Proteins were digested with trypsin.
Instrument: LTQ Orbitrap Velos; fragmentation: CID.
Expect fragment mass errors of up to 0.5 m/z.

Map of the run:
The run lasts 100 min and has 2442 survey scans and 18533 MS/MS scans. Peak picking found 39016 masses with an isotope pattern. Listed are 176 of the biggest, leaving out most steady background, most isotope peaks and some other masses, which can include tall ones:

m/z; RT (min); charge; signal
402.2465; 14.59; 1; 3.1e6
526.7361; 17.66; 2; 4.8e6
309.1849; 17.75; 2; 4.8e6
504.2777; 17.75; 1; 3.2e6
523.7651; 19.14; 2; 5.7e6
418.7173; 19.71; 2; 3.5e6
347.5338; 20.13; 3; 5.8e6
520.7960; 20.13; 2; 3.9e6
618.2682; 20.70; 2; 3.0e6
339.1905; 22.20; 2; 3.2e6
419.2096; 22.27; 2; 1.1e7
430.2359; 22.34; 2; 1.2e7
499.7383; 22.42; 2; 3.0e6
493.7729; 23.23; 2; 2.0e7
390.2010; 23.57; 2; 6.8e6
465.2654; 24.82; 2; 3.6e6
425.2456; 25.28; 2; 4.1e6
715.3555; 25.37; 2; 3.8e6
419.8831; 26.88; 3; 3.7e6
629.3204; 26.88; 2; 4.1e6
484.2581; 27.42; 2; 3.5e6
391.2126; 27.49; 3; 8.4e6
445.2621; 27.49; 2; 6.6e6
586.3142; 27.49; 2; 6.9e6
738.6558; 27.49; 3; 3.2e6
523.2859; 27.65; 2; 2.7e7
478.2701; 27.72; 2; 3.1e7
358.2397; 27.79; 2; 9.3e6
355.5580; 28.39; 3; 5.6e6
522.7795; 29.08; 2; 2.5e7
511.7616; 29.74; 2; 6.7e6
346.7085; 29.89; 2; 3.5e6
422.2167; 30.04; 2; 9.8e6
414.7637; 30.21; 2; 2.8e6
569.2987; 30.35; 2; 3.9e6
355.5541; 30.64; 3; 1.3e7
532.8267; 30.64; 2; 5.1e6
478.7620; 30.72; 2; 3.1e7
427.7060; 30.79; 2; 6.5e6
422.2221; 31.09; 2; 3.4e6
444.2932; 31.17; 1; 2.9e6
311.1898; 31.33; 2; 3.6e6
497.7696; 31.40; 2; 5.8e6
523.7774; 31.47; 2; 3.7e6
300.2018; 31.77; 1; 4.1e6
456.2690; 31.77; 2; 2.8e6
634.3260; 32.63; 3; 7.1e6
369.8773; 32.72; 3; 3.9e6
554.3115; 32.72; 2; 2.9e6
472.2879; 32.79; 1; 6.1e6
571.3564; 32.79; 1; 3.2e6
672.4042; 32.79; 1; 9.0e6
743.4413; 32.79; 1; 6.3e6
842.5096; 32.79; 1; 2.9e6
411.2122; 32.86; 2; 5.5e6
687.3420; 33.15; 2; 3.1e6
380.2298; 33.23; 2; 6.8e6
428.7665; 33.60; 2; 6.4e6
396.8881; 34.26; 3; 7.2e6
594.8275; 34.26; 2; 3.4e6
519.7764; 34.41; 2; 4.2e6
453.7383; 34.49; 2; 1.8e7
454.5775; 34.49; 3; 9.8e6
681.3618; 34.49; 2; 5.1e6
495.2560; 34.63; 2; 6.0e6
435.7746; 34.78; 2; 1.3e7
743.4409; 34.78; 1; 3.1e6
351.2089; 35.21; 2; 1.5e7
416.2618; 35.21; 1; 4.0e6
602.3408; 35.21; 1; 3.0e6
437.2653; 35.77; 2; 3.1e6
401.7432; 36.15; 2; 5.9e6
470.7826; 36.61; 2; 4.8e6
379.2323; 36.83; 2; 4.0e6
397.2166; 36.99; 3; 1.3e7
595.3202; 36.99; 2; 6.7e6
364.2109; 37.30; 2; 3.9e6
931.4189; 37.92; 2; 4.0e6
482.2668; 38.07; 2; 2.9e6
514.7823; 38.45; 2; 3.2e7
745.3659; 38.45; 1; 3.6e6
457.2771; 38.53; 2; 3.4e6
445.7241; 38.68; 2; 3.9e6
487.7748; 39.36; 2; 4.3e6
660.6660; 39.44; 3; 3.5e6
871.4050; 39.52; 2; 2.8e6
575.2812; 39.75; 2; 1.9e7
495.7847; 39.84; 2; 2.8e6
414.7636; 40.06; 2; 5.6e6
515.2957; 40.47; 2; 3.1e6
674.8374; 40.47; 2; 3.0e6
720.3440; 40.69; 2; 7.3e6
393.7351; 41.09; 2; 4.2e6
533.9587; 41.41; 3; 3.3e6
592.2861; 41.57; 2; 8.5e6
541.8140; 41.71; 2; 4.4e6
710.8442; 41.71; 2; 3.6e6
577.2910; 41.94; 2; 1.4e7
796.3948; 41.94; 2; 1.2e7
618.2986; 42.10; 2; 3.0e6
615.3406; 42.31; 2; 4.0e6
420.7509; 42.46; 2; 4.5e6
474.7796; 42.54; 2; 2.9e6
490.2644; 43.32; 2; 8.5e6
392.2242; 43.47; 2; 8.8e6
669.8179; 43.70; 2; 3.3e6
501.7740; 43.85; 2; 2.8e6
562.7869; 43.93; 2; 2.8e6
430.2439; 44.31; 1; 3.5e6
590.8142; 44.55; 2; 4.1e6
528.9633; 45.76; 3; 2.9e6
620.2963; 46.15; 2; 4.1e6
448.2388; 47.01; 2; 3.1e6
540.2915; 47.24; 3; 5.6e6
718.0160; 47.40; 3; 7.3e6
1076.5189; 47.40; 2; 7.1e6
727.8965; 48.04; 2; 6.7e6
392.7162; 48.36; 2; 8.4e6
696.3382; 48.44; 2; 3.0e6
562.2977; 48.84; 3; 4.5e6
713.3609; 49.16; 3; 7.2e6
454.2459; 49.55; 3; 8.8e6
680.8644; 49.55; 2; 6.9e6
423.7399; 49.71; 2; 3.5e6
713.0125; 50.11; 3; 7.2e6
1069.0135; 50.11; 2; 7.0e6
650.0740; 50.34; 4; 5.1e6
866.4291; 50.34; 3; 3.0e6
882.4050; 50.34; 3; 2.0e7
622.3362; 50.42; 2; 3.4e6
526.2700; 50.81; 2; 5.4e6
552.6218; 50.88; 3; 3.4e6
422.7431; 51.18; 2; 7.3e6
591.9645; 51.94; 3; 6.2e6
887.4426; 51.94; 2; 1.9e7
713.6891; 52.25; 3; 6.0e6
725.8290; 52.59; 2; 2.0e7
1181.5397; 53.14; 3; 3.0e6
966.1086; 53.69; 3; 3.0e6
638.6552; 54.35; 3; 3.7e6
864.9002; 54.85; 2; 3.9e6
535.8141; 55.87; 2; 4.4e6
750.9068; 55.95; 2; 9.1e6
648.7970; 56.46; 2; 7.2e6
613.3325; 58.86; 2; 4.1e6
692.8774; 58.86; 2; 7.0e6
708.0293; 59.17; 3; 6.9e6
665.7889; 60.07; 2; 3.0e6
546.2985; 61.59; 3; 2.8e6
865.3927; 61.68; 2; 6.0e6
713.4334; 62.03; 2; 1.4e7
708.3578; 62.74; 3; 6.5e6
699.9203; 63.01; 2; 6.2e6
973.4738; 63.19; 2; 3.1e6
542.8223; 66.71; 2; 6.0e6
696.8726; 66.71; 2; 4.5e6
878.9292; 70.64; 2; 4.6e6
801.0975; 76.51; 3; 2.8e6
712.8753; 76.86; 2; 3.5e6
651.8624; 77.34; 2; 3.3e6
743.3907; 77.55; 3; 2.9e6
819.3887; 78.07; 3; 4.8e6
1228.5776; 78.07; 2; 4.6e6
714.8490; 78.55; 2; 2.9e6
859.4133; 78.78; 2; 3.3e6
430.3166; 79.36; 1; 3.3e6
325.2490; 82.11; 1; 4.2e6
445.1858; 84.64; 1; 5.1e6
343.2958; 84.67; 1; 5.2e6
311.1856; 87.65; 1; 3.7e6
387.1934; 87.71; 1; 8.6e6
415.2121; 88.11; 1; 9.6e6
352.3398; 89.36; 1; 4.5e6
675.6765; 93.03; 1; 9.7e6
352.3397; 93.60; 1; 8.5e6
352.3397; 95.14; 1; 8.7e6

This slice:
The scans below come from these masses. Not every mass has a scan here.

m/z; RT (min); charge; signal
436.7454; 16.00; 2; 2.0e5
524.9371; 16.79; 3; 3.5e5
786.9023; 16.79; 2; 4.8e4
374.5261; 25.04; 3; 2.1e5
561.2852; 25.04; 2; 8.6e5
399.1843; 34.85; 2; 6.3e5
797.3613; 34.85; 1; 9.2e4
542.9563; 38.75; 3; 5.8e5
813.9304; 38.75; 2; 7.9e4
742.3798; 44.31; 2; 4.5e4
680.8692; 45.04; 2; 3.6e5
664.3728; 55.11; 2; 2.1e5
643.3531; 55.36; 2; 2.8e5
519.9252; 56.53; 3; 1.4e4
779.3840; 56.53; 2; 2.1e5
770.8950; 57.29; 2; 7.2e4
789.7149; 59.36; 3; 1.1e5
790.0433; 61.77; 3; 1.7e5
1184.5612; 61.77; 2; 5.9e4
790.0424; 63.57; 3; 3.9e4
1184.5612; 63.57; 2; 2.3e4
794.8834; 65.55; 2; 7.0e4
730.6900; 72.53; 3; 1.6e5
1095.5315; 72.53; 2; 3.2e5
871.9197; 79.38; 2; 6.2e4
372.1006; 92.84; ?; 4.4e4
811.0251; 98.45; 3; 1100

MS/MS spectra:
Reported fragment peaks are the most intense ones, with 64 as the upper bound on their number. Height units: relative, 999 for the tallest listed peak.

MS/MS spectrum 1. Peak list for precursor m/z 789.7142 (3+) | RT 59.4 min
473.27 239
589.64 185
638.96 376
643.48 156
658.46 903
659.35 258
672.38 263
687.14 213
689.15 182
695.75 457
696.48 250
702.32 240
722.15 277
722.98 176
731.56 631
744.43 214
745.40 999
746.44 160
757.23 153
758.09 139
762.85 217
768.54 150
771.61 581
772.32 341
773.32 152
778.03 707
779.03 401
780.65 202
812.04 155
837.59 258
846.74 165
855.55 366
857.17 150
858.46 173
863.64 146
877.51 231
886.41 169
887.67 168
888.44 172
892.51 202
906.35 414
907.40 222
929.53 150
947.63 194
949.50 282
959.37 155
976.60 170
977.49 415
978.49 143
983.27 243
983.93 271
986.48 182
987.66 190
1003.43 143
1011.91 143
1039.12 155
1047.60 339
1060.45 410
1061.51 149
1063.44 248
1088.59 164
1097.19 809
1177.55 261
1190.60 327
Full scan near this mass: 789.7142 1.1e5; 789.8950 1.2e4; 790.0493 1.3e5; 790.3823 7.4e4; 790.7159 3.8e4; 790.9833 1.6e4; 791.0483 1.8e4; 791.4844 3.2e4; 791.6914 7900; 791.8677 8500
Ions assigned: y5 at 473.27; y7 +GQ at 658.46; y8 +S at 745.40; y9 +F at 892.51; y10 +G at 949.50; y12 +GG at 1063.44; y13 +N at 1177.55; y14²⁺ +V at 638.96; y15²⁺ +N at 695.75; y16²⁺ +A at 731.56; y18²⁺ +VL at 837.59; y20²⁺ +YD at 976.60; b8 at 906.35; b9 +A at 977.49; b11 +NV at 1190.60; b16²⁺ at 812.04; b17²⁺ +S at 855.55; b20²⁺ +GQA at 983.93; b21²⁺ +G at 1011.91; b22²⁺ +A at 1047.60; b23²⁺ +V at 1097.19; b8-H2O at 888.44; y7 iso1 at 659.35; y8 iso1 at 746.44; b8 iso1 at 907.40; b9 iso1 at 978.49
Candidate: TEGQYDVLANVNGGGFSGQAGAVR [99%]

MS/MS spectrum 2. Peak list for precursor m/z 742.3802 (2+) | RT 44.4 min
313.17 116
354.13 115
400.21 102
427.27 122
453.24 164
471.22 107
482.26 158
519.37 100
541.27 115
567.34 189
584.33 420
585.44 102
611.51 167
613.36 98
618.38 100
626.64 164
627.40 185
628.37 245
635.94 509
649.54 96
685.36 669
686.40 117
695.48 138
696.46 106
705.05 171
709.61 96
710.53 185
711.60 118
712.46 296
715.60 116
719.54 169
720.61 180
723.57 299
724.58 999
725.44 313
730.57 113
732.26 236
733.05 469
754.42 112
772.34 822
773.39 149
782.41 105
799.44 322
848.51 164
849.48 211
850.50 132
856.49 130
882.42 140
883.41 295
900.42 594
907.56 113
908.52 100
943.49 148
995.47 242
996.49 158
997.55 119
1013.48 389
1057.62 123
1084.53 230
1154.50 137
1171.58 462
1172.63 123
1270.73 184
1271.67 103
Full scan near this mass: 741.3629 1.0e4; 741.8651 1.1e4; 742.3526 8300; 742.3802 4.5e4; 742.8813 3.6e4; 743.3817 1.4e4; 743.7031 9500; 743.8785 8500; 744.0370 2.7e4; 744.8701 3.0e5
Ions assigned: y4 at 427.27; y5 +N at 541.27; y6 +S at 628.37; y7 +G at 685.36; y8 +S at 772.34; y9 +Q at 900.42; y10 +L at 1013.48; y11 +A at 1084.53; y12 +S at 1171.58; y13 +V at 1270.73; y13²⁺ at 635.94; b3 +NVV at 313.17; b4 +S at 400.21; b5 +A at 471.22; b6 +L at 584.33; b7 +Q at 712.46; b8 +S at 799.44; b9 +G at 856.49; b10 +S at 943.49; b11 +N at 1057.62; y9-H2O at 882.42; y9-NH3 at 883.41; y10-H2O at 995.47; b5-H2O at 453.24; b6-NH3 at 567.34; b7-NH3 at 695.48; b8-NH3 at 782.41; precursor-H2O²⁺ at 733.05; b6 iso1 at 585.44; y7 iso1 at 686.40; y8 iso1 at 773.39; y12 iso1 at 1172.63
Candidate: NVVSALQSGSNTIHG [99%]

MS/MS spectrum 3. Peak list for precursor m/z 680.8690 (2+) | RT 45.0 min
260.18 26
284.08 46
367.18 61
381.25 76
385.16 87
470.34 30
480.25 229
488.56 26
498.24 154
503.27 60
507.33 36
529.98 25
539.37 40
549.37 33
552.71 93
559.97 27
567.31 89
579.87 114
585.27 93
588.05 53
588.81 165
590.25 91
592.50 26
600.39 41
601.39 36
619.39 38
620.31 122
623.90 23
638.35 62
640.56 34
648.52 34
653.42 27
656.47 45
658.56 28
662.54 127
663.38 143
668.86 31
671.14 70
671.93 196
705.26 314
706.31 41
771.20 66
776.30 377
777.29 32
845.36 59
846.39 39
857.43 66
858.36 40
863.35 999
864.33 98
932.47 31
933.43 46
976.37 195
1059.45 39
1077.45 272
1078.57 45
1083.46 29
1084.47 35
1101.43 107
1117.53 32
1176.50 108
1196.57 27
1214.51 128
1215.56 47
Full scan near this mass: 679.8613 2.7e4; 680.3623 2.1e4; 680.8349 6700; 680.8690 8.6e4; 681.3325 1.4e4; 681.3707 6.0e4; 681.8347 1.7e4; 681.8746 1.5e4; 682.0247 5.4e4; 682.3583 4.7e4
Ions assigned: y2 +IK at 260.18; y4 +NE at 503.27; y5 +S at 590.25; y6 +D at 705.26; y7 +A at 776.30; y8 +S at 863.35; y9 +L at 976.37; y10 +T at 1077.45; y10²⁺ at 539.37; y11 +V at 1176.50; y11²⁺ at 588.81; b3 +AIV at 284.08; b4 +T at 385.16; b5 +L at 498.24; b6 +S at 585.27; b8 +AD at 771.20; b9 +S at 858.36; b11 +NE at 1101.43; b12 +I at 1214.51; y8-H2O at 845.36; y10-H2O at 1059.45; y11-H2O²⁺ at 579.87; b4-H2O at 367.18; b5-H2O at 480.25; b6-H2O at 567.31; b7-H2O at 638.35; b11-H2O at 1083.46; b11-NH3 at 1084.47; b12-H2O at 1196.57; a5 at 470.34; precursor-H2O²⁺ at 671.93; y6 iso1 at 706.31; y7 iso1 at 777.29; y8 iso1 at 864.33; y10 iso1 at 1078.57; b12 iso1 at 1215.56
Candidate: AIVTLSADSNEIK [99%]

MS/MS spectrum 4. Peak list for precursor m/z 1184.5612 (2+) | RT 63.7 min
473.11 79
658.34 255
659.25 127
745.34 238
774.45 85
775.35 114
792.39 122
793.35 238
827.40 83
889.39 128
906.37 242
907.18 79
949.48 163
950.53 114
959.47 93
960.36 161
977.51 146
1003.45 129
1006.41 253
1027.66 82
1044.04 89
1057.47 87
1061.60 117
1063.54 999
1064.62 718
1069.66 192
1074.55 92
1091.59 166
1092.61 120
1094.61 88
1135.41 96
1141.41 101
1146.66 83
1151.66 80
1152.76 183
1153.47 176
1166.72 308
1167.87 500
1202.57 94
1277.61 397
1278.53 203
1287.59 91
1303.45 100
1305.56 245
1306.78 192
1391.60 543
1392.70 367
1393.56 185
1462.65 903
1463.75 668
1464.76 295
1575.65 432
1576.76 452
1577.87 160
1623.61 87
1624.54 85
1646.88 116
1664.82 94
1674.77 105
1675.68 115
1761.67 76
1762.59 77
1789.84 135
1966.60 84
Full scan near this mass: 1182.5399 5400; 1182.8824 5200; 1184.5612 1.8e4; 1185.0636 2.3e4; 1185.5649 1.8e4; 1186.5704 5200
Relative to scan 1, this peptide measures about 0.99 Da heavier. The peaks in common include that scan's b8, b9, y5, y7, y8, y10 and y12.
Ions assigned: y5 at 473.11; y7 +GQ at 658.34; y8 +S at 745.34; y10 +GF at 949.48; y11 +G at 1006.41; y12 +G at 1063.54; y14 +VN[Deamidated] at 1277.61; y15 +N at 1391.60; y16 +A at 1462.65; y17 +L at 1575.65; y18 +V at 1674.77; y19 +D at 1789.84; y22²⁺ +GQY at 1069.66; b7 at 793.35; b8 +L at 906.37; b9 +A at 977.51; b10 +N at 1091.59; b12 +VN[Deamidated] at 1305.56; b16 at 1623.61; b7-H2O at 775.35; b8-NH3 at 889.39; b9-H2O at 959.47; b9-NH3 at 960.36; b10-NH3 at 1074.55; b12-H2O at 1287.59; y7 iso1 at 659.25; b8 iso1 at 907.18; y10 iso1 at 950.53; y12 iso1 at 1064.62; b10 iso1 at 1092.61; y14 iso1 at 1278.53; y15 iso1 at 1392.70; y16 iso1 at 1463.75; y17 iso1 at 1576.76; b16 iso1 at 1624.54; y18 iso1 at 1675.68
Candidate: TEGQYDVLANVN[Deamidated]GGGFSGQAGAVR [98%]

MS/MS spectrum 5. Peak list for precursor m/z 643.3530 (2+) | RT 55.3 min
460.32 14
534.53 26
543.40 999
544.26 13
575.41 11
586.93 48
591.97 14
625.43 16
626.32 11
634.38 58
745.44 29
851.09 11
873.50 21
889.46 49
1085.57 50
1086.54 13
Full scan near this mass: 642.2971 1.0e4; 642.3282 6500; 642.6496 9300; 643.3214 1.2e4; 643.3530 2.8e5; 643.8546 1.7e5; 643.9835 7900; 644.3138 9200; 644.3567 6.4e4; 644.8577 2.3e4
Ions assigned: y4 at 460.32; y5 +D at 575.41; y7 +GL at 745.44; y8 +Q at 873.50; y10 +PD at 1085.57; y10²⁺ at 543.40; y11²⁺ +S at 586.93; y10-H2O²⁺ at 534.53; precursor-H2O²⁺ at 634.38; y10 iso1 at 1086.54
Candidate: LSPDQGLDLSIK [99%]

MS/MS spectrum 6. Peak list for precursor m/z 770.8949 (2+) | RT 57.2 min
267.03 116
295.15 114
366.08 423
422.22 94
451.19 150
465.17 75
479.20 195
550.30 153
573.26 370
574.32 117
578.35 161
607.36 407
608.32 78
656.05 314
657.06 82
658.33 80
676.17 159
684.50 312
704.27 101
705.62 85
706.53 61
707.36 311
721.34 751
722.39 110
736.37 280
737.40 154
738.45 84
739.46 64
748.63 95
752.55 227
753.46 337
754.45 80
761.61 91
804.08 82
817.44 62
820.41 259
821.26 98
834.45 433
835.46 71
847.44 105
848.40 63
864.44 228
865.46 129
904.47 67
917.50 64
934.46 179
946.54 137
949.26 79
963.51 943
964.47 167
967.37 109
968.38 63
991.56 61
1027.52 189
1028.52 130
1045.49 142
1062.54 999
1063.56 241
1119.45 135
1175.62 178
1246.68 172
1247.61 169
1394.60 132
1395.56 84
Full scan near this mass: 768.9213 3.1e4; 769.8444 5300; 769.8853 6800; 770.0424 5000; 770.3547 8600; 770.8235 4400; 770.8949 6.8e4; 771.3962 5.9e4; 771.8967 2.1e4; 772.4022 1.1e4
Ions assigned: y3 +QFK at 422.22; y4 +Q at 550.30; y5 +G at 607.36; y6 +N at 721.34; y7 +I at 834.45; y8 +E at 963.51; y9 +V at 1062.54; y10 +I at 1175.62; y11 +A at 1246.68; y12²⁺ +Y at 705.62; b2 +MY at 295.15; b3 +A at 366.08; b4 +I at 479.20; b5 +V at 578.35; b6 +E at 707.36; b7 +I at 820.41; b8 +N at 934.46; b9 +G at 991.56; b10 +Q at 1119.45; b11 +Q at 1247.61; b12 +F at 1394.60; y7-NH3 at 817.44; y9-NH3 at 1045.49; b8-NH3 at 917.50; a2 at 267.03; a4 at 451.19; y5 iso1 at 608.32; y6 iso1 at 722.39; b7 iso1 at 821.26; y7 iso1 at 835.46; y8 iso1 at 964.47; y9 iso1 at 1063.56; b12 iso1 at 1395.56
Candidate: MYAIVEINGQQFK [99%]

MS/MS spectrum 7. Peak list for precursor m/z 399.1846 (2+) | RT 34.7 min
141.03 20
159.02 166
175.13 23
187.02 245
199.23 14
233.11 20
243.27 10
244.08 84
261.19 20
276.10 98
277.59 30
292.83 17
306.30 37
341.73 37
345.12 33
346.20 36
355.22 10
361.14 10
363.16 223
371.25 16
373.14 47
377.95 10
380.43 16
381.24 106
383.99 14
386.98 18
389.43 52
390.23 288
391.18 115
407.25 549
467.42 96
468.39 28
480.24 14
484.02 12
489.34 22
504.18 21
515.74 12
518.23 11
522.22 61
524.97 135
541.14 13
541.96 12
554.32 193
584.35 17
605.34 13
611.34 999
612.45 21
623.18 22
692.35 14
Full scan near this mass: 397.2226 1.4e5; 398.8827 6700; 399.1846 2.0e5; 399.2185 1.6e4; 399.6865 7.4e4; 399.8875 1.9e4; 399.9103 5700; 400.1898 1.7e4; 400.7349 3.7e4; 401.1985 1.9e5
Ions assigned: y1 +R at 175.13; y2 +T at 276.10; y3 +M at 407.25; y4 +F at 554.32; y4²⁺ at 277.59; y5 +G at 611.34; y5²⁺ at 306.30; y6²⁺ +A at 341.73; b2 +DA at 187.02; b3 +G at 244.08; b5 +FM at 522.22; b6 +T at 623.18; b4-H2O at 373.14; b5-H2O at 504.18; a2 at 159.02; a4 at 363.16; y5 iso1 at 612.45
Candidate: DAGFMTR [99%]

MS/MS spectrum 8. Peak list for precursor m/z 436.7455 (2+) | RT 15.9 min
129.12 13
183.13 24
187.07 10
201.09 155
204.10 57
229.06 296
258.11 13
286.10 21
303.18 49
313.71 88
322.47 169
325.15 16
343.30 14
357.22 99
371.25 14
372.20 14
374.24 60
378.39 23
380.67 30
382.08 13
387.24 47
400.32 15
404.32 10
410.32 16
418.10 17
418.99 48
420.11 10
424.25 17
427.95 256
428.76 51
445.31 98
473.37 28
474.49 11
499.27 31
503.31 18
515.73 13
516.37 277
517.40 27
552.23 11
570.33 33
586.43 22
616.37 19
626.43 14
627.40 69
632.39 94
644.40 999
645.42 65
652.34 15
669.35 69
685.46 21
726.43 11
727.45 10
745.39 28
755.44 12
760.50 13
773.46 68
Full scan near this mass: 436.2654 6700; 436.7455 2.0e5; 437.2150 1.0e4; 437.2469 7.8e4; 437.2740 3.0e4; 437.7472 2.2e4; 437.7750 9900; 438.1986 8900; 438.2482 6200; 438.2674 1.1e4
Ions assigned: y2 +GK at 204.10; y3 +V at 303.18; y4 +A at 374.24; y5 +A at 445.31; y6 +A at 516.37; y7 +Q at 644.40; y8 +E at 773.46; y8²⁺ at 387.24; b2 +VE at 229.06; b3 +Q at 357.22; b6 +AAA at 570.33; b7 +V at 669.35; y3-NH3 at 286.10; y7-NH3 at 627.40; a2 at 201.09; precursor-H2O²⁺ at 427.95; y6 iso1 at 517.40; y7 iso1 at 645.42
Candidate: VEQAAAVGK [99%]

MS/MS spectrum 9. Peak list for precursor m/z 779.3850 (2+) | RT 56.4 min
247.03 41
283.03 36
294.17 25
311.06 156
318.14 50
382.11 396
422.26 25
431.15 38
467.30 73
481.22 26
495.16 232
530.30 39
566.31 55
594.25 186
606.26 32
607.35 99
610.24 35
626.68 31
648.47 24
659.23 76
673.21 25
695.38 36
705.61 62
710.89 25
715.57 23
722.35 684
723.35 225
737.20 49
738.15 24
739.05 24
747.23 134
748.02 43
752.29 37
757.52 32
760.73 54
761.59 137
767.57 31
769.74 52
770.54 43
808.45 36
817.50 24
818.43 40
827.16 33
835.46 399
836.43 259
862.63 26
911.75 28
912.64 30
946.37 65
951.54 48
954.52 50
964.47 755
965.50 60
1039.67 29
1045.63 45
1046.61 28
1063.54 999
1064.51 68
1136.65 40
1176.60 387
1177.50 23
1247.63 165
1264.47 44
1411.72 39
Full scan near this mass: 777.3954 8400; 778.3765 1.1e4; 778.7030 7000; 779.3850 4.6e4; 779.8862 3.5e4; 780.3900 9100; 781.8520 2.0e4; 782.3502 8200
Relative to scan 6, the neutral mass is about 16.98 Da heavier. Shared peaks include that scan's y3 and y5. Shifted by that mass: that scan's b8 to 951.54, b10 to 1136.65, b11 to 1264.47, b12 to 1411.72.
Ions assigned: y2 +FK at 294.17; y3 +Q at 422.26; y5 +GQ at 607.35; y6 +N[Deamidated] at 722.35; y7 +I at 835.46; y8 +E at 964.47; y9 +V at 1063.54; y10 +I at 1176.60; y11 +A at 1247.63; b2 +M[Oxidation]Y at 311.06; b3 +A at 382.11; b4 +I at 495.16; b5 +V at 594.25; b6 +E at 723.35; b7 +I at 836.43; b8 +N[Deamidated] at 951.54; b10 +GQ at 1136.65; b11 +Q at 1264.47; b12 +F at 1411.72; y8-H2O at 946.37; a2 at 283.03; a4 at 467.30; a5 at 566.31; a6 at 695.38; a7 at 808.45; y8 iso1 at 965.50; y9 iso1 at 1064.51; y10 iso1 at 1177.50
Candidate: M[Oxidation]YAIVEIN[Deamidated]GQQFK [99%]

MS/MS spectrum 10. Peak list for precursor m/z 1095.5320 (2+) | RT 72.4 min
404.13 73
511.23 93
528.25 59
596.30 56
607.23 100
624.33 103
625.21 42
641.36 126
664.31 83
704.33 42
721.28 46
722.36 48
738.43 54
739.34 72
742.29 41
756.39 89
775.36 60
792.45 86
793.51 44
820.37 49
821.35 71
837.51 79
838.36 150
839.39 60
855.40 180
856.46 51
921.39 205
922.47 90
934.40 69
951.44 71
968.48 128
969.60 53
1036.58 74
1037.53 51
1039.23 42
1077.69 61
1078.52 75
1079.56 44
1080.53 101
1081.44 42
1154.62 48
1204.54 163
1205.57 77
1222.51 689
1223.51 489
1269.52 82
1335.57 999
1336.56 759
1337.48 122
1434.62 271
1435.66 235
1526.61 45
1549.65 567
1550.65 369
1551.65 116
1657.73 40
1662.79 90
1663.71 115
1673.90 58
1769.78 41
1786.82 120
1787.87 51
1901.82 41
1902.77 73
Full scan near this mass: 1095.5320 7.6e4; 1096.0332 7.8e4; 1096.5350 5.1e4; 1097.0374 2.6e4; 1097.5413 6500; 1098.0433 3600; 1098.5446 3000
Ions assigned: y4 at 404.13; y6 +FI at 664.31; y7 +Q at 792.45; y8 +E at 921.39; y9 +D at 1036.58; y11 +EG at 1222.51; y12 +L at 1335.57; y13 +V at 1434.62; y14 +D at 1549.65; y15 +I at 1662.79; b5 at 528.25; b6 +I at 641.36; b7 +D at 756.39; b8 +V at 855.40; b9 +L at 968.48; b11 +EG at 1154.62; b12 +D at 1269.52; b14 +EQ at 1526.61; b15 +F at 1673.90; b16 +I at 1786.82; b17 +D at 1901.82; y11-H2O at 1204.54; b5-NH3 at 511.23; b6-NH3 at 624.33; b7-H2O at 738.43; b7-NH3 at 739.34; b8-H2O at 837.51; b8-NH3 at 838.36; b9-NH3 at 951.44; b10-NH3 at 1080.53; b16-NH3 at 1769.78; b6-NH3 iso1 at 625.21; y7 iso1 at 793.51; b8-NH3 iso1 at 839.39; b8 iso1 at 856.46; y8 iso1 at 922.47; b9 iso1 at 969.60; y9 iso1 at 1037.53; b10-NH3 iso1 at 1081.44; y11 iso1 at 1223.51; y12 iso1 at 1336.56; y13 iso1 at 1435.66; y14 iso1 at 1550.65; y15 iso1 at 1663.71; b16 iso1 at 1787.87
Candidate: LGENNIDVLEGDEQFIDAAK [99%]

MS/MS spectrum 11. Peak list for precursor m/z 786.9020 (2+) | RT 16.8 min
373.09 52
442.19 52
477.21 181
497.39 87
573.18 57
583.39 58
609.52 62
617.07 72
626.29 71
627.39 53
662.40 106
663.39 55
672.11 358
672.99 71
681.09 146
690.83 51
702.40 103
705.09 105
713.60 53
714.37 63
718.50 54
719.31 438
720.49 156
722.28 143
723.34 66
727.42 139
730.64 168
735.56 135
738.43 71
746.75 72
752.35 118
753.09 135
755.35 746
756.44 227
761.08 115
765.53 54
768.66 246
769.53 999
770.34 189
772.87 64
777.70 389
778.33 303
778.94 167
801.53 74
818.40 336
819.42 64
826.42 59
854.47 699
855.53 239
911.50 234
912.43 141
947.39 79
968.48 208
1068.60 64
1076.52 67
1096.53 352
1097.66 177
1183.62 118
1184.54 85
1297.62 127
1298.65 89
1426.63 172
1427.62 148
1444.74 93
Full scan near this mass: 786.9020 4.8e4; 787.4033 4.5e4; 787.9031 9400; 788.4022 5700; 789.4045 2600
Ions assigned: y4 at 477.21; y6 +GQ at 662.40; y7 +G at 719.31; y8 +V at 818.40; y9 +E at 947.39; y10 +E at 1076.52; y12²⁺ +QR at 681.09; y13²⁺ +V at 730.64; b4 at 497.39; b5 +E at 626.29; b6 +E at 755.35; b7 +V at 854.47; b8 +G at 911.50; b9 +G at 968.48; b10 +Q at 1096.53; b11 +S at 1183.62; b12 +N at 1297.62; b13 +E at 1426.63; y3-NH3 at 373.09; b6-NH3 at 738.43; a6 at 727.42; a7 at 826.42; a10 at 1068.60; precursor-H2O²⁺ at 777.70; y6 iso1 at 663.39; y7 iso1 at 720.49; b6 iso1 at 756.44; y8 iso1 at 819.42; b7 iso1 at 855.53; b8 iso1 at 912.43; b10 iso1 at 1097.66; b11 iso1 at 1184.54; b12 iso1 at 1298.65; b13 iso1 at 1427.62
Candidate: IVQREEVGGQSNEK [99%]

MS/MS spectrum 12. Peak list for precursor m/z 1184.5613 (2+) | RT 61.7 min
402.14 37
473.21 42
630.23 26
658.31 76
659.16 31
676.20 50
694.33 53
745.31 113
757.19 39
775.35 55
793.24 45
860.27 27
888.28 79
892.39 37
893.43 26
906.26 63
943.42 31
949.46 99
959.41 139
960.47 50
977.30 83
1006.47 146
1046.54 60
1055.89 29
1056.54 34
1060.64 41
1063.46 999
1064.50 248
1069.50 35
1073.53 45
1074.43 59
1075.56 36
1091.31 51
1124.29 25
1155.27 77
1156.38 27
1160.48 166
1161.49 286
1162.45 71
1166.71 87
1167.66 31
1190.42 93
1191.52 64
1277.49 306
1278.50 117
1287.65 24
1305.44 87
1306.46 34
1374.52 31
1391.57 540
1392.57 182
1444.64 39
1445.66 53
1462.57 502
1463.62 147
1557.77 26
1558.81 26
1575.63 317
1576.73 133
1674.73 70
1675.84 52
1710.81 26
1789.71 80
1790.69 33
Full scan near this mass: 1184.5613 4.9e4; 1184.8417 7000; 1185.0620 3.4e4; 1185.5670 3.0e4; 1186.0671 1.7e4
The same precursor as scan 4, but 2 min earlier. Recurring here: scan 4's y12, y14, y15, y16, y17, y18, y19 and y22²⁺.
Ions assigned: y4 at 402.14; y5 +A at 473.21; y7 +GQ at 658.31; y8 +S at 745.31; y9 +F at 892.39; y10 +G at 949.46; y11 +G at 1006.47; y12 +G at 1063.46; y14 +VN[Deamidated] at 1277.49; y15 +N at 1391.57; y16 +A at 1462.57; y17 +L at 1575.63; y18 +V at 1674.73; y19 +D at 1789.71; y22²⁺ +GQY at 1069.50; b7 at 793.24; b8 +L at 906.26; b9 +A at 977.30; b10 +N at 1091.31; b11 +V at 1190.42; b12 +N[Deamidated] at 1305.44; y13-H2O at 1160.48; y13-NH3 at 1161.49; y14-H2O²⁺ at 630.23; y15-NH3 at 1374.52; y16-H2O at 1444.64; y17-H2O at 1557.77; b6-H2O at 676.20; b7-H2O at 775.35; b8-H2O at 888.28; b9-H2O at 959.41; b10-NH3 at 1074.43; y7 iso1 at 659.16; y9 iso1 at 893.43; b9-H2O iso1 at 960.47; y12 iso1 at 1064.50; b10-NH3 iso1 at 1075.56; b11 iso1 at 1191.52; y14 iso1 at 1278.50; b12 iso1 at 1306.46; y15 iso1 at 1392.57; y16 iso1 at 1463.62; y17-H2O iso1 at 1558.81; y17 iso1 at 1576.73; y18 iso1 at 1675.84; y19 iso1 at 1790.69
Candidate: TEGQYDVLANVN[Deamidated]GGGFSGQAGAVR [98%]

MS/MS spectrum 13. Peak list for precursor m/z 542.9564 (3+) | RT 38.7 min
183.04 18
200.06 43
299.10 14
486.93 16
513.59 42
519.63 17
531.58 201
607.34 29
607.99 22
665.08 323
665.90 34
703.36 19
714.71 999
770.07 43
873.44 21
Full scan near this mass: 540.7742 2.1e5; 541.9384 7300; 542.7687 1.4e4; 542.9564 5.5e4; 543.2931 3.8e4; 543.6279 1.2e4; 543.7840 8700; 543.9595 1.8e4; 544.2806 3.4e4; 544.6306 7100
Ions assigned: y10²⁺ at 607.34; y11²⁺ +D at 665.08; y12²⁺ +V at 714.71; b2 +AQ at 200.06; b3 +V at 299.10
Candidate: AQVDQIQVEGDLRR [90%]

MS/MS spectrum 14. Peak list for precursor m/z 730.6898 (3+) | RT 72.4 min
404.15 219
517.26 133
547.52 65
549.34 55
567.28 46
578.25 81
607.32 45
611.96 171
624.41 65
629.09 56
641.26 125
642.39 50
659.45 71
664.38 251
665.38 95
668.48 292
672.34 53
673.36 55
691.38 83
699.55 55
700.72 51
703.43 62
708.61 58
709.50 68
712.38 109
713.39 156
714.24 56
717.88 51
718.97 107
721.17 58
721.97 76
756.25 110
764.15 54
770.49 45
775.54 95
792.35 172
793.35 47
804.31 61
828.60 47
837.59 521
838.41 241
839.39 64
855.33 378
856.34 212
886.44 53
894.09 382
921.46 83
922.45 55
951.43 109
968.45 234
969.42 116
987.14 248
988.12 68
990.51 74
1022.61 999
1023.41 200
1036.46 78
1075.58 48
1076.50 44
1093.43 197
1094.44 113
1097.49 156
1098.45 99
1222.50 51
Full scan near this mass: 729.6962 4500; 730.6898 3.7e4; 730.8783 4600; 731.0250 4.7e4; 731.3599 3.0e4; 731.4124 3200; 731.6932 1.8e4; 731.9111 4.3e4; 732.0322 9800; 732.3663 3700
Same neutral mass as scan 10, in a different charge state and at about the same time. Recurring here: scan 10's b8, b9, y4, y6, y7, y8, y9 and y11.
Ions assigned: y4 at 404.15; y5 +I at 517.26; y6 +F at 664.38; y7 +Q at 792.35; y8 +E at 921.46; y9 +D at 1036.46; y10 +G at 1093.43; y11 +E at 1222.50; y11²⁺ at 611.96; y12²⁺ +L at 668.48; y13²⁺ +V at 717.88; y14²⁺ +D at 775.54; b6 at 641.26; b7 +D at 756.25; b8 +V at 855.33; b9 +L at 968.45; b10 +E at 1097.49; b10²⁺ at 549.34; b11²⁺ +G at 578.25; b15²⁺ at 837.59; b16²⁺ +I at 894.09; b18²⁺ +DA at 987.14; b19²⁺ +A at 1022.61; b17²⁺ or b9-NH3 at 951.43; b6 iso1 at 642.39; y6 iso1 at 665.38; y7 iso1 at 793.35; b8 iso1 at 856.34; y8 iso1 at 922.45; b9 iso1 at 969.42; y10 iso1 at 1094.44; b10 iso1 at 1098.45
Candidate: LGENNIDVLEGDEQFIDAAK [99%]

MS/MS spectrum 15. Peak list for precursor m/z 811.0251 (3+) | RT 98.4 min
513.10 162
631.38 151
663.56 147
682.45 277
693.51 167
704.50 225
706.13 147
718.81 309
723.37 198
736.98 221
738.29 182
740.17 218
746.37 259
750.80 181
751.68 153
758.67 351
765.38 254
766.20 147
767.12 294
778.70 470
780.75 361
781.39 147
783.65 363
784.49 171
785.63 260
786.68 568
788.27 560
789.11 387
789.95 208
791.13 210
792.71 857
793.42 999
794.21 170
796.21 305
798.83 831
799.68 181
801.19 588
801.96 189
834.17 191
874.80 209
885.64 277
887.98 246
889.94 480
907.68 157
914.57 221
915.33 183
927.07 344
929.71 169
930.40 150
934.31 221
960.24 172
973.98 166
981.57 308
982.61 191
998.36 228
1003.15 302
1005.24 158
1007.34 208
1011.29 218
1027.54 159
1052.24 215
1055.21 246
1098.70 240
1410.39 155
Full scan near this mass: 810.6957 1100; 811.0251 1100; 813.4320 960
Ions assigned: -
Candidate: unassigned

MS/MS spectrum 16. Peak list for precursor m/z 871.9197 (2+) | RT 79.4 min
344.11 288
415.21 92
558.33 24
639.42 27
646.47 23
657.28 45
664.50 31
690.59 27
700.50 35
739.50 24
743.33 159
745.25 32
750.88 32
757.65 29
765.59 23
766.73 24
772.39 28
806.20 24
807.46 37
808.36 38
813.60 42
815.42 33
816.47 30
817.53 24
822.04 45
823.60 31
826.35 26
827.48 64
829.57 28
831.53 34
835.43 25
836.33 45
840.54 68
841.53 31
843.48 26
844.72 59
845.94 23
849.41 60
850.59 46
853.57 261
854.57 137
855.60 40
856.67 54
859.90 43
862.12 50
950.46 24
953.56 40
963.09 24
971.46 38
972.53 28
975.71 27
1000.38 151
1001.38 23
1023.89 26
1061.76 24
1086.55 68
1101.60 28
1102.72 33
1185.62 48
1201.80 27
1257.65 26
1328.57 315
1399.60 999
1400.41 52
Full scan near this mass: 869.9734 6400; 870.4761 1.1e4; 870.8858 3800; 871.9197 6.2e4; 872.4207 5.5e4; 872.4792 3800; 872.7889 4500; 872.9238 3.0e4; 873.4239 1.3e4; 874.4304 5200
Ions assigned: y3 +PEV at 344.11; y4 +A at 415.21; y7 +KEA at 743.33; y9 +DI at 971.46; y10 +D at 1086.55; y11 +V at 1185.62; b5 at 558.33; b6 +V at 657.28; b7 +D at 772.39; b9 +DI at 1000.38; b11 +KE at 1257.65; b12 +A at 1328.57; b13 +A at 1399.60; y9 iso1 at 972.53; b9 iso1 at 1001.38; b13 iso1 at 1400.41
Candidate: DVDDLVDDIKEAAPEV [99%]

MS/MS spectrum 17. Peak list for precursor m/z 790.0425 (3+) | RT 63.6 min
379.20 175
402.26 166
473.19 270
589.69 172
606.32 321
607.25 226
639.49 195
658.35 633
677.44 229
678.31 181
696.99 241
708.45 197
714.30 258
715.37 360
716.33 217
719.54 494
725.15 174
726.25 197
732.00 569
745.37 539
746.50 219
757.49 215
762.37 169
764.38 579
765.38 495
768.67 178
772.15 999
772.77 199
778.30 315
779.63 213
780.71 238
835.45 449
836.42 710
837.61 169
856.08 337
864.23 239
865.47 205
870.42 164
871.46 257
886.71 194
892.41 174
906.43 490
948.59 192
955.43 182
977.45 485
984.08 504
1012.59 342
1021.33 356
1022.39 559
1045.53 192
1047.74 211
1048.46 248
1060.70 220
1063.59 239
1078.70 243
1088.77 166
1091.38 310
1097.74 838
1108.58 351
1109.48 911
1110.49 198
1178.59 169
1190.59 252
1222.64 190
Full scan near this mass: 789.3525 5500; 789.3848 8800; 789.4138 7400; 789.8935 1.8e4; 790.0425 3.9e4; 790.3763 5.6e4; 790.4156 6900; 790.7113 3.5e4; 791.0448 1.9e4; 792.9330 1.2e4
The same neutral mass as scan 4, at another charge and at about the same time. Shared peaks include scan 4's b8, b9, b10, y5, y7, y8 and y12.
Ions assigned: y4 at 402.26; y5 +A at 473.19; y7 +GQ at 658.35; y8 +S at 745.37; y9 +F at 892.41; y12 +GGG at 1063.59; y13 +N[Deamidated] at 1178.59; y13²⁺ at 589.69; y14²⁺ +V at 639.49; y16²⁺ +AN at 732.00; b8 at 906.43; b9 +A at 977.45; b10 +N at 1091.38; b11 +V at 1190.59; b17²⁺ at 856.08; b19²⁺ +GQ at 948.59; b20²⁺ +A at 984.08; b21²⁺ +G at 1012.59; b22²⁺ +A at 1048.46; b23²⁺ +V at 1097.74; y12-H2O at 1045.53; y8 iso1 at 746.50
Candidate: TEGQYDVLANVN[Deamidated]GGGFSGQAGAVR [90%]

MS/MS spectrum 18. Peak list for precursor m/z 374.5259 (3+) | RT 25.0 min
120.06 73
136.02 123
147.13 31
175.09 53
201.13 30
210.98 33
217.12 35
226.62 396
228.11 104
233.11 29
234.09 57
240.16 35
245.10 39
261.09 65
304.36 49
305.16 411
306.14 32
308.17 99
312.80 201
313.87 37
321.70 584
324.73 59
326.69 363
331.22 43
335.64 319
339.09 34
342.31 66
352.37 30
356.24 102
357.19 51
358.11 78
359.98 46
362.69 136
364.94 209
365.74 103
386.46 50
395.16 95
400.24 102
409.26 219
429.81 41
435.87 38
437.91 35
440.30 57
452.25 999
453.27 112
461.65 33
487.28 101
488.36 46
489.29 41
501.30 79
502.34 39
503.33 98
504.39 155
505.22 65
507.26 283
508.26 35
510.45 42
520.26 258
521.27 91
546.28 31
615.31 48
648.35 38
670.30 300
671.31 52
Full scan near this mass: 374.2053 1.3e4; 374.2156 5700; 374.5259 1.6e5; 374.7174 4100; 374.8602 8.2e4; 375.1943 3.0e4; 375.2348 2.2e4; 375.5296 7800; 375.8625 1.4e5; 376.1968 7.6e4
Ions assigned: y1 +K at 147.13; y2 +S at 234.09; y3 +A at 305.16; y4 +F at 452.25; y4²⁺ at 226.62; y5 +Y at 615.31; y5²⁺ at 308.17; y7²⁺ +YT at 440.30; y8²⁺ +K at 504.39; b4 at 507.26; b5 +Y at 670.30; b5²⁺ at 335.64; b6²⁺ +F at 409.26; b5-H2O²⁺ at 326.69; b6-H2O²⁺ at 400.24; imm. F at 120.06; imm. Y at 136.02; y4 iso1 at 453.27; b4 iso1 at 508.26; b5 iso1 at 671.31
Candidate: NKYTYFASK [99%]

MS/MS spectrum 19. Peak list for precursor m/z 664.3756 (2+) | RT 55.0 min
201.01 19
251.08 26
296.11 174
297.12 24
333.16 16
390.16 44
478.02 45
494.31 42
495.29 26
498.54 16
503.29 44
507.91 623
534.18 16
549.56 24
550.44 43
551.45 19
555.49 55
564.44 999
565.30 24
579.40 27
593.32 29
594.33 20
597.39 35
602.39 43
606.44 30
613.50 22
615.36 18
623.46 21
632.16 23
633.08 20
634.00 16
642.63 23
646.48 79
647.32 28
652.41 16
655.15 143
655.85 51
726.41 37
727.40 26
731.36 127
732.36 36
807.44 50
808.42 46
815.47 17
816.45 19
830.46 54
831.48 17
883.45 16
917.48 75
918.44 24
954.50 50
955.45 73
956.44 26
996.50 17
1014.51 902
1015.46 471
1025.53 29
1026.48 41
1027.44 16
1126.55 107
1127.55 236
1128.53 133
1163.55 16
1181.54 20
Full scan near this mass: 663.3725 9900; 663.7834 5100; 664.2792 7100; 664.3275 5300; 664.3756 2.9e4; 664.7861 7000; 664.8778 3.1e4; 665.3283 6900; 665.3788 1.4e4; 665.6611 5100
Ions assigned: y3 +GEK at 333.16; y4 +G at 390.16; y5 +I at 503.29; y6 +V at 602.39; y7 +E at 731.36; y8 +V at 830.46; y9 +S at 917.48; y10 +P at 1014.51; y10²⁺ at 507.91; y11 +L at 1127.55; y11²⁺ at 564.44; b6 at 597.39; b7 +E at 726.41; b12 at 1181.54; y10-H2O at 996.50; b3-H2O at 296.11; b6-H2O at 579.40; b8-H2O at 807.44; precursor-H2O²⁺ at 655.15; y7 iso1 at 732.36; y8 iso1 at 831.48; y9 iso1 at 918.44; y10 iso1 at 1015.46; y11 iso1 at 1128.53
Candidate: VTLPSVEVIGGEK [99%]

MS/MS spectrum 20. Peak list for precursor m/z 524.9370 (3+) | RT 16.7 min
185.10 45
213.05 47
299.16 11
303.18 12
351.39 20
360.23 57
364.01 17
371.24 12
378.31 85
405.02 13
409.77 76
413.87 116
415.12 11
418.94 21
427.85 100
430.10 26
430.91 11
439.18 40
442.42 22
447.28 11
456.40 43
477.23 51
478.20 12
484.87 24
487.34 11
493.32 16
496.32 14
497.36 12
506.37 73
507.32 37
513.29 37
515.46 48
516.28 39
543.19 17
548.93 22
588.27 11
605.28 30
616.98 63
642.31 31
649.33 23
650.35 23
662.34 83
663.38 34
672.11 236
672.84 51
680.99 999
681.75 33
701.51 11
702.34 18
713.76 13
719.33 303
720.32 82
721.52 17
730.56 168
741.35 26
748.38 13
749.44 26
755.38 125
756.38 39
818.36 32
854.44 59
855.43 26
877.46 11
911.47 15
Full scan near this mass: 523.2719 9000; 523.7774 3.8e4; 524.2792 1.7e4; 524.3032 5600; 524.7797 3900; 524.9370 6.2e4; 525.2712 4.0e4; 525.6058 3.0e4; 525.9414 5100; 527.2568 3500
The same neutral mass as scan 11, in a different charge state and at about the same time. The peaks in common include that scan's b7, b8, y4, y6, y7, y8, y12²⁺ and y13²⁺.
Ions assigned: y4 at 477.23; y5 +Q at 605.28; y6 +G at 662.34; y7 +G at 719.33; y7²⁺ at 360.23; y8 +V at 818.36; y8²⁺ at 409.77; y11²⁺ +REE at 616.98; y12²⁺ +Q at 680.99; y13²⁺ +V at 730.56; b2 +IV at 213.05; b6 at 755.38; b6²⁺ at 378.31; b7 +V at 854.44; b7²⁺ at 427.85; b8 +G at 911.47; b8²⁺ at 456.40; b9²⁺ +G at 484.87; b10²⁺ +Q at 548.93; b12²⁺ +SN at 649.33; a2 at 185.10; y12-H2O²⁺ or y12-NH3²⁺ at 672.11; y4 iso1 at 478.20; y6 iso1 at 663.38; y7 iso1 at 720.32; b6 iso1 at 756.38; b7 iso1 at 855.43
Candidate: IVQREEVGGQSNEK [99%]

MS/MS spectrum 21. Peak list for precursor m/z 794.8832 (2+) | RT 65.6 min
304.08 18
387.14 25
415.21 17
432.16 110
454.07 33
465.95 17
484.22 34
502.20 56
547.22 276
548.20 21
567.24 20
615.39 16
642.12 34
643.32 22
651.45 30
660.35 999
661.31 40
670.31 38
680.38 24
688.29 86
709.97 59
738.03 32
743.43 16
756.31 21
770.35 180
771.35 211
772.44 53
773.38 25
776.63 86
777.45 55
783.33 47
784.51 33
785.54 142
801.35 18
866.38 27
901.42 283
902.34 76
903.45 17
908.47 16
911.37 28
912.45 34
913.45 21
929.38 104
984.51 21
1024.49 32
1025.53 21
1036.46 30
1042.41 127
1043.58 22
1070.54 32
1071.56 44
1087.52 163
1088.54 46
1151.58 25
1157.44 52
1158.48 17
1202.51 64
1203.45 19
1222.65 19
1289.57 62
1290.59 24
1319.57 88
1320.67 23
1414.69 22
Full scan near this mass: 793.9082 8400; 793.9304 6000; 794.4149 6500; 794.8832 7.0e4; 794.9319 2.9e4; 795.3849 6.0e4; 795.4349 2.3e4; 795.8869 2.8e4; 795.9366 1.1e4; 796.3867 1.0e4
Ions assigned: y2 +ER at 304.08; y3 +Q at 432.16; y4 +D at 547.22; y5 +I at 660.35; y7 +LQ at 901.42; y8 +W at 1087.52; y9 +D at 1202.51; y10 +S at 1289.57; y11²⁺ +E at 709.97; b4 at 387.14; b5 +D at 502.20; b6 +W at 688.29; b7 +L at 801.35; b8 +Q at 929.38; b9 +I at 1042.41; b10 +D at 1157.44; b12 +QE at 1414.69; y6-H2O at 770.35; y6-NH3 at 771.35; y8-NH3 at 1070.54; b5-H2O at 484.22; b6-H2O at 670.31; b7-H2O at 783.33; b8-H2O at 911.37; b8-NH3 at 912.45; b9-H2O at 1024.49; precursor-H2O²⁺ at 785.54; y4 iso1 at 548.20; y5 iso1 at 661.31; y6-NH3 iso1 at 772.44; y7 iso1 at 902.34; b8-NH3 iso1 at 913.45; b9 iso1 at 1043.58; y8 iso1 at 1088.54; b10 iso1 at 1158.48; y9 iso1 at 1203.45; y10 iso1 at 1290.59
Candidate: LGESDWLQIDQER [99%]

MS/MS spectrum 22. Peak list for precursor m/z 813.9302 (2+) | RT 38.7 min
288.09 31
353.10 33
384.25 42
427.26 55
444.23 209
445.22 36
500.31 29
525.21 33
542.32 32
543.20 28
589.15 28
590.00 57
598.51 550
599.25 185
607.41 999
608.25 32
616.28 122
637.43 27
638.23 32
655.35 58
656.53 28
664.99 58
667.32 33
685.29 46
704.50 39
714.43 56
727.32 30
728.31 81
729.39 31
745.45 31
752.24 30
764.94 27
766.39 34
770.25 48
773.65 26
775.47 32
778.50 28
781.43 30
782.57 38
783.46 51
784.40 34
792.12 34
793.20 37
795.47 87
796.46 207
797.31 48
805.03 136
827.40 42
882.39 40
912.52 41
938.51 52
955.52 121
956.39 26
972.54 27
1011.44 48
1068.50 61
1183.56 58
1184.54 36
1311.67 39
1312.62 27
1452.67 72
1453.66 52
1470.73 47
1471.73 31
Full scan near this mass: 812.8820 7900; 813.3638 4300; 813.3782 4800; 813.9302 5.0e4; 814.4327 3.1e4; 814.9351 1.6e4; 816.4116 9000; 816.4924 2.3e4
The same neutral mass as scan 13, at another charge and at about the same time. The peaks in common include scan 13's y10²⁺, y11²⁺ and y12²⁺.
Ions assigned: y3 +LRR at 444.23; y5 +GD at 616.28; y6 +E at 745.45; y8 +QV at 972.54; y10²⁺ +QI at 607.41; y11²⁺ +D at 664.99; y12²⁺ +V at 714.43; y13²⁺ +Q at 778.50; b6 at 655.35; b7 +Q at 783.46; b8 +V at 882.39; b9 +E at 1011.44; b11 +GD at 1183.56; b13 +LR at 1452.67; y3-NH3 at 427.26; y5-NH3 at 599.25; y6-H2O at 727.32; y6-NH3 at 728.31; y7-NH3 at 827.40; y8-NH3 at 955.52; y10-H2O²⁺ at 598.51; y11-NH3 at 1311.67; b5-NH3 at 525.21; b6-H2O at 637.43; b6-NH3 at 638.23; b7-NH3 at 766.39; precursor-H2O²⁺ at 805.03; y3 iso1 at 445.22; b6 iso1 at 656.53; y6-NH3 iso1 at 729.39; y8-NH3 iso1 at 956.39; b11 iso1 at 1184.54; y11-NH3 iso1 at 1312.62; b13 iso1 at 1453.66
Candidate: AQVDQIQVEGDLRR [99%]

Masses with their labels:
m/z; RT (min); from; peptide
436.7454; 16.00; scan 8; VEQAAAVGK
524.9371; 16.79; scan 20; IVQREEVGGQSNEK
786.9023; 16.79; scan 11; IVQREEVGGQSNEK
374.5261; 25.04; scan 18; NKYTYFASK
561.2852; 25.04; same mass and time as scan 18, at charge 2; NKYTYFASK
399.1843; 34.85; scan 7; DAGFMTR
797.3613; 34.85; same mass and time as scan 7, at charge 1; DAGFMTR
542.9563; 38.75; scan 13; AQVDQIQVEGDLRR
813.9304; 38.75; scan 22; AQVDQIQVEGDLRR
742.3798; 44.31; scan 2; NVVSALQSGSNTIHG
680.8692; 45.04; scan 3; AIVTLSADSNEIK
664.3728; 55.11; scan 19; VTLPSVEVIGGEK
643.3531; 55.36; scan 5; LSPDQGLDLSIK
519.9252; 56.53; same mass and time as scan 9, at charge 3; M[Oxidation]YAIVEIN[Deamidated]GQQFK
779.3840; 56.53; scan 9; M[Oxidation]YAIVEIN[Deamidated]GQQFK
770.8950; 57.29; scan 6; MYAIVEINGQQFK
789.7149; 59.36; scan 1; TEGQYDVLANVNGGGFSGQAGAVR
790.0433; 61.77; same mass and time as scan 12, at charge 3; TEGQYDVLANVN[Deamidated]GGGFSGQAGAVR
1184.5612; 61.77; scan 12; TEGQYDVLANVN[Deamidated]GGGFSGQAGAVR
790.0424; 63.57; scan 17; TEGQYDVLANVN[Deamidated]GGGFSGQAGAVR
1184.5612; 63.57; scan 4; TEGQYDVLANVN[Deamidated]GGGFSGQAGAVR
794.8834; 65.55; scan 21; LGESDWLQIDQER
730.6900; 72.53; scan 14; LGENNIDVLEGDEQFIDAAK
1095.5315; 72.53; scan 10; LGENNIDVLEGDEQFIDAAK
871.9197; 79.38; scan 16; DVDDLVDDIKEAAPEV
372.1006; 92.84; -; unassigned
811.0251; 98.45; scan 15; unassigned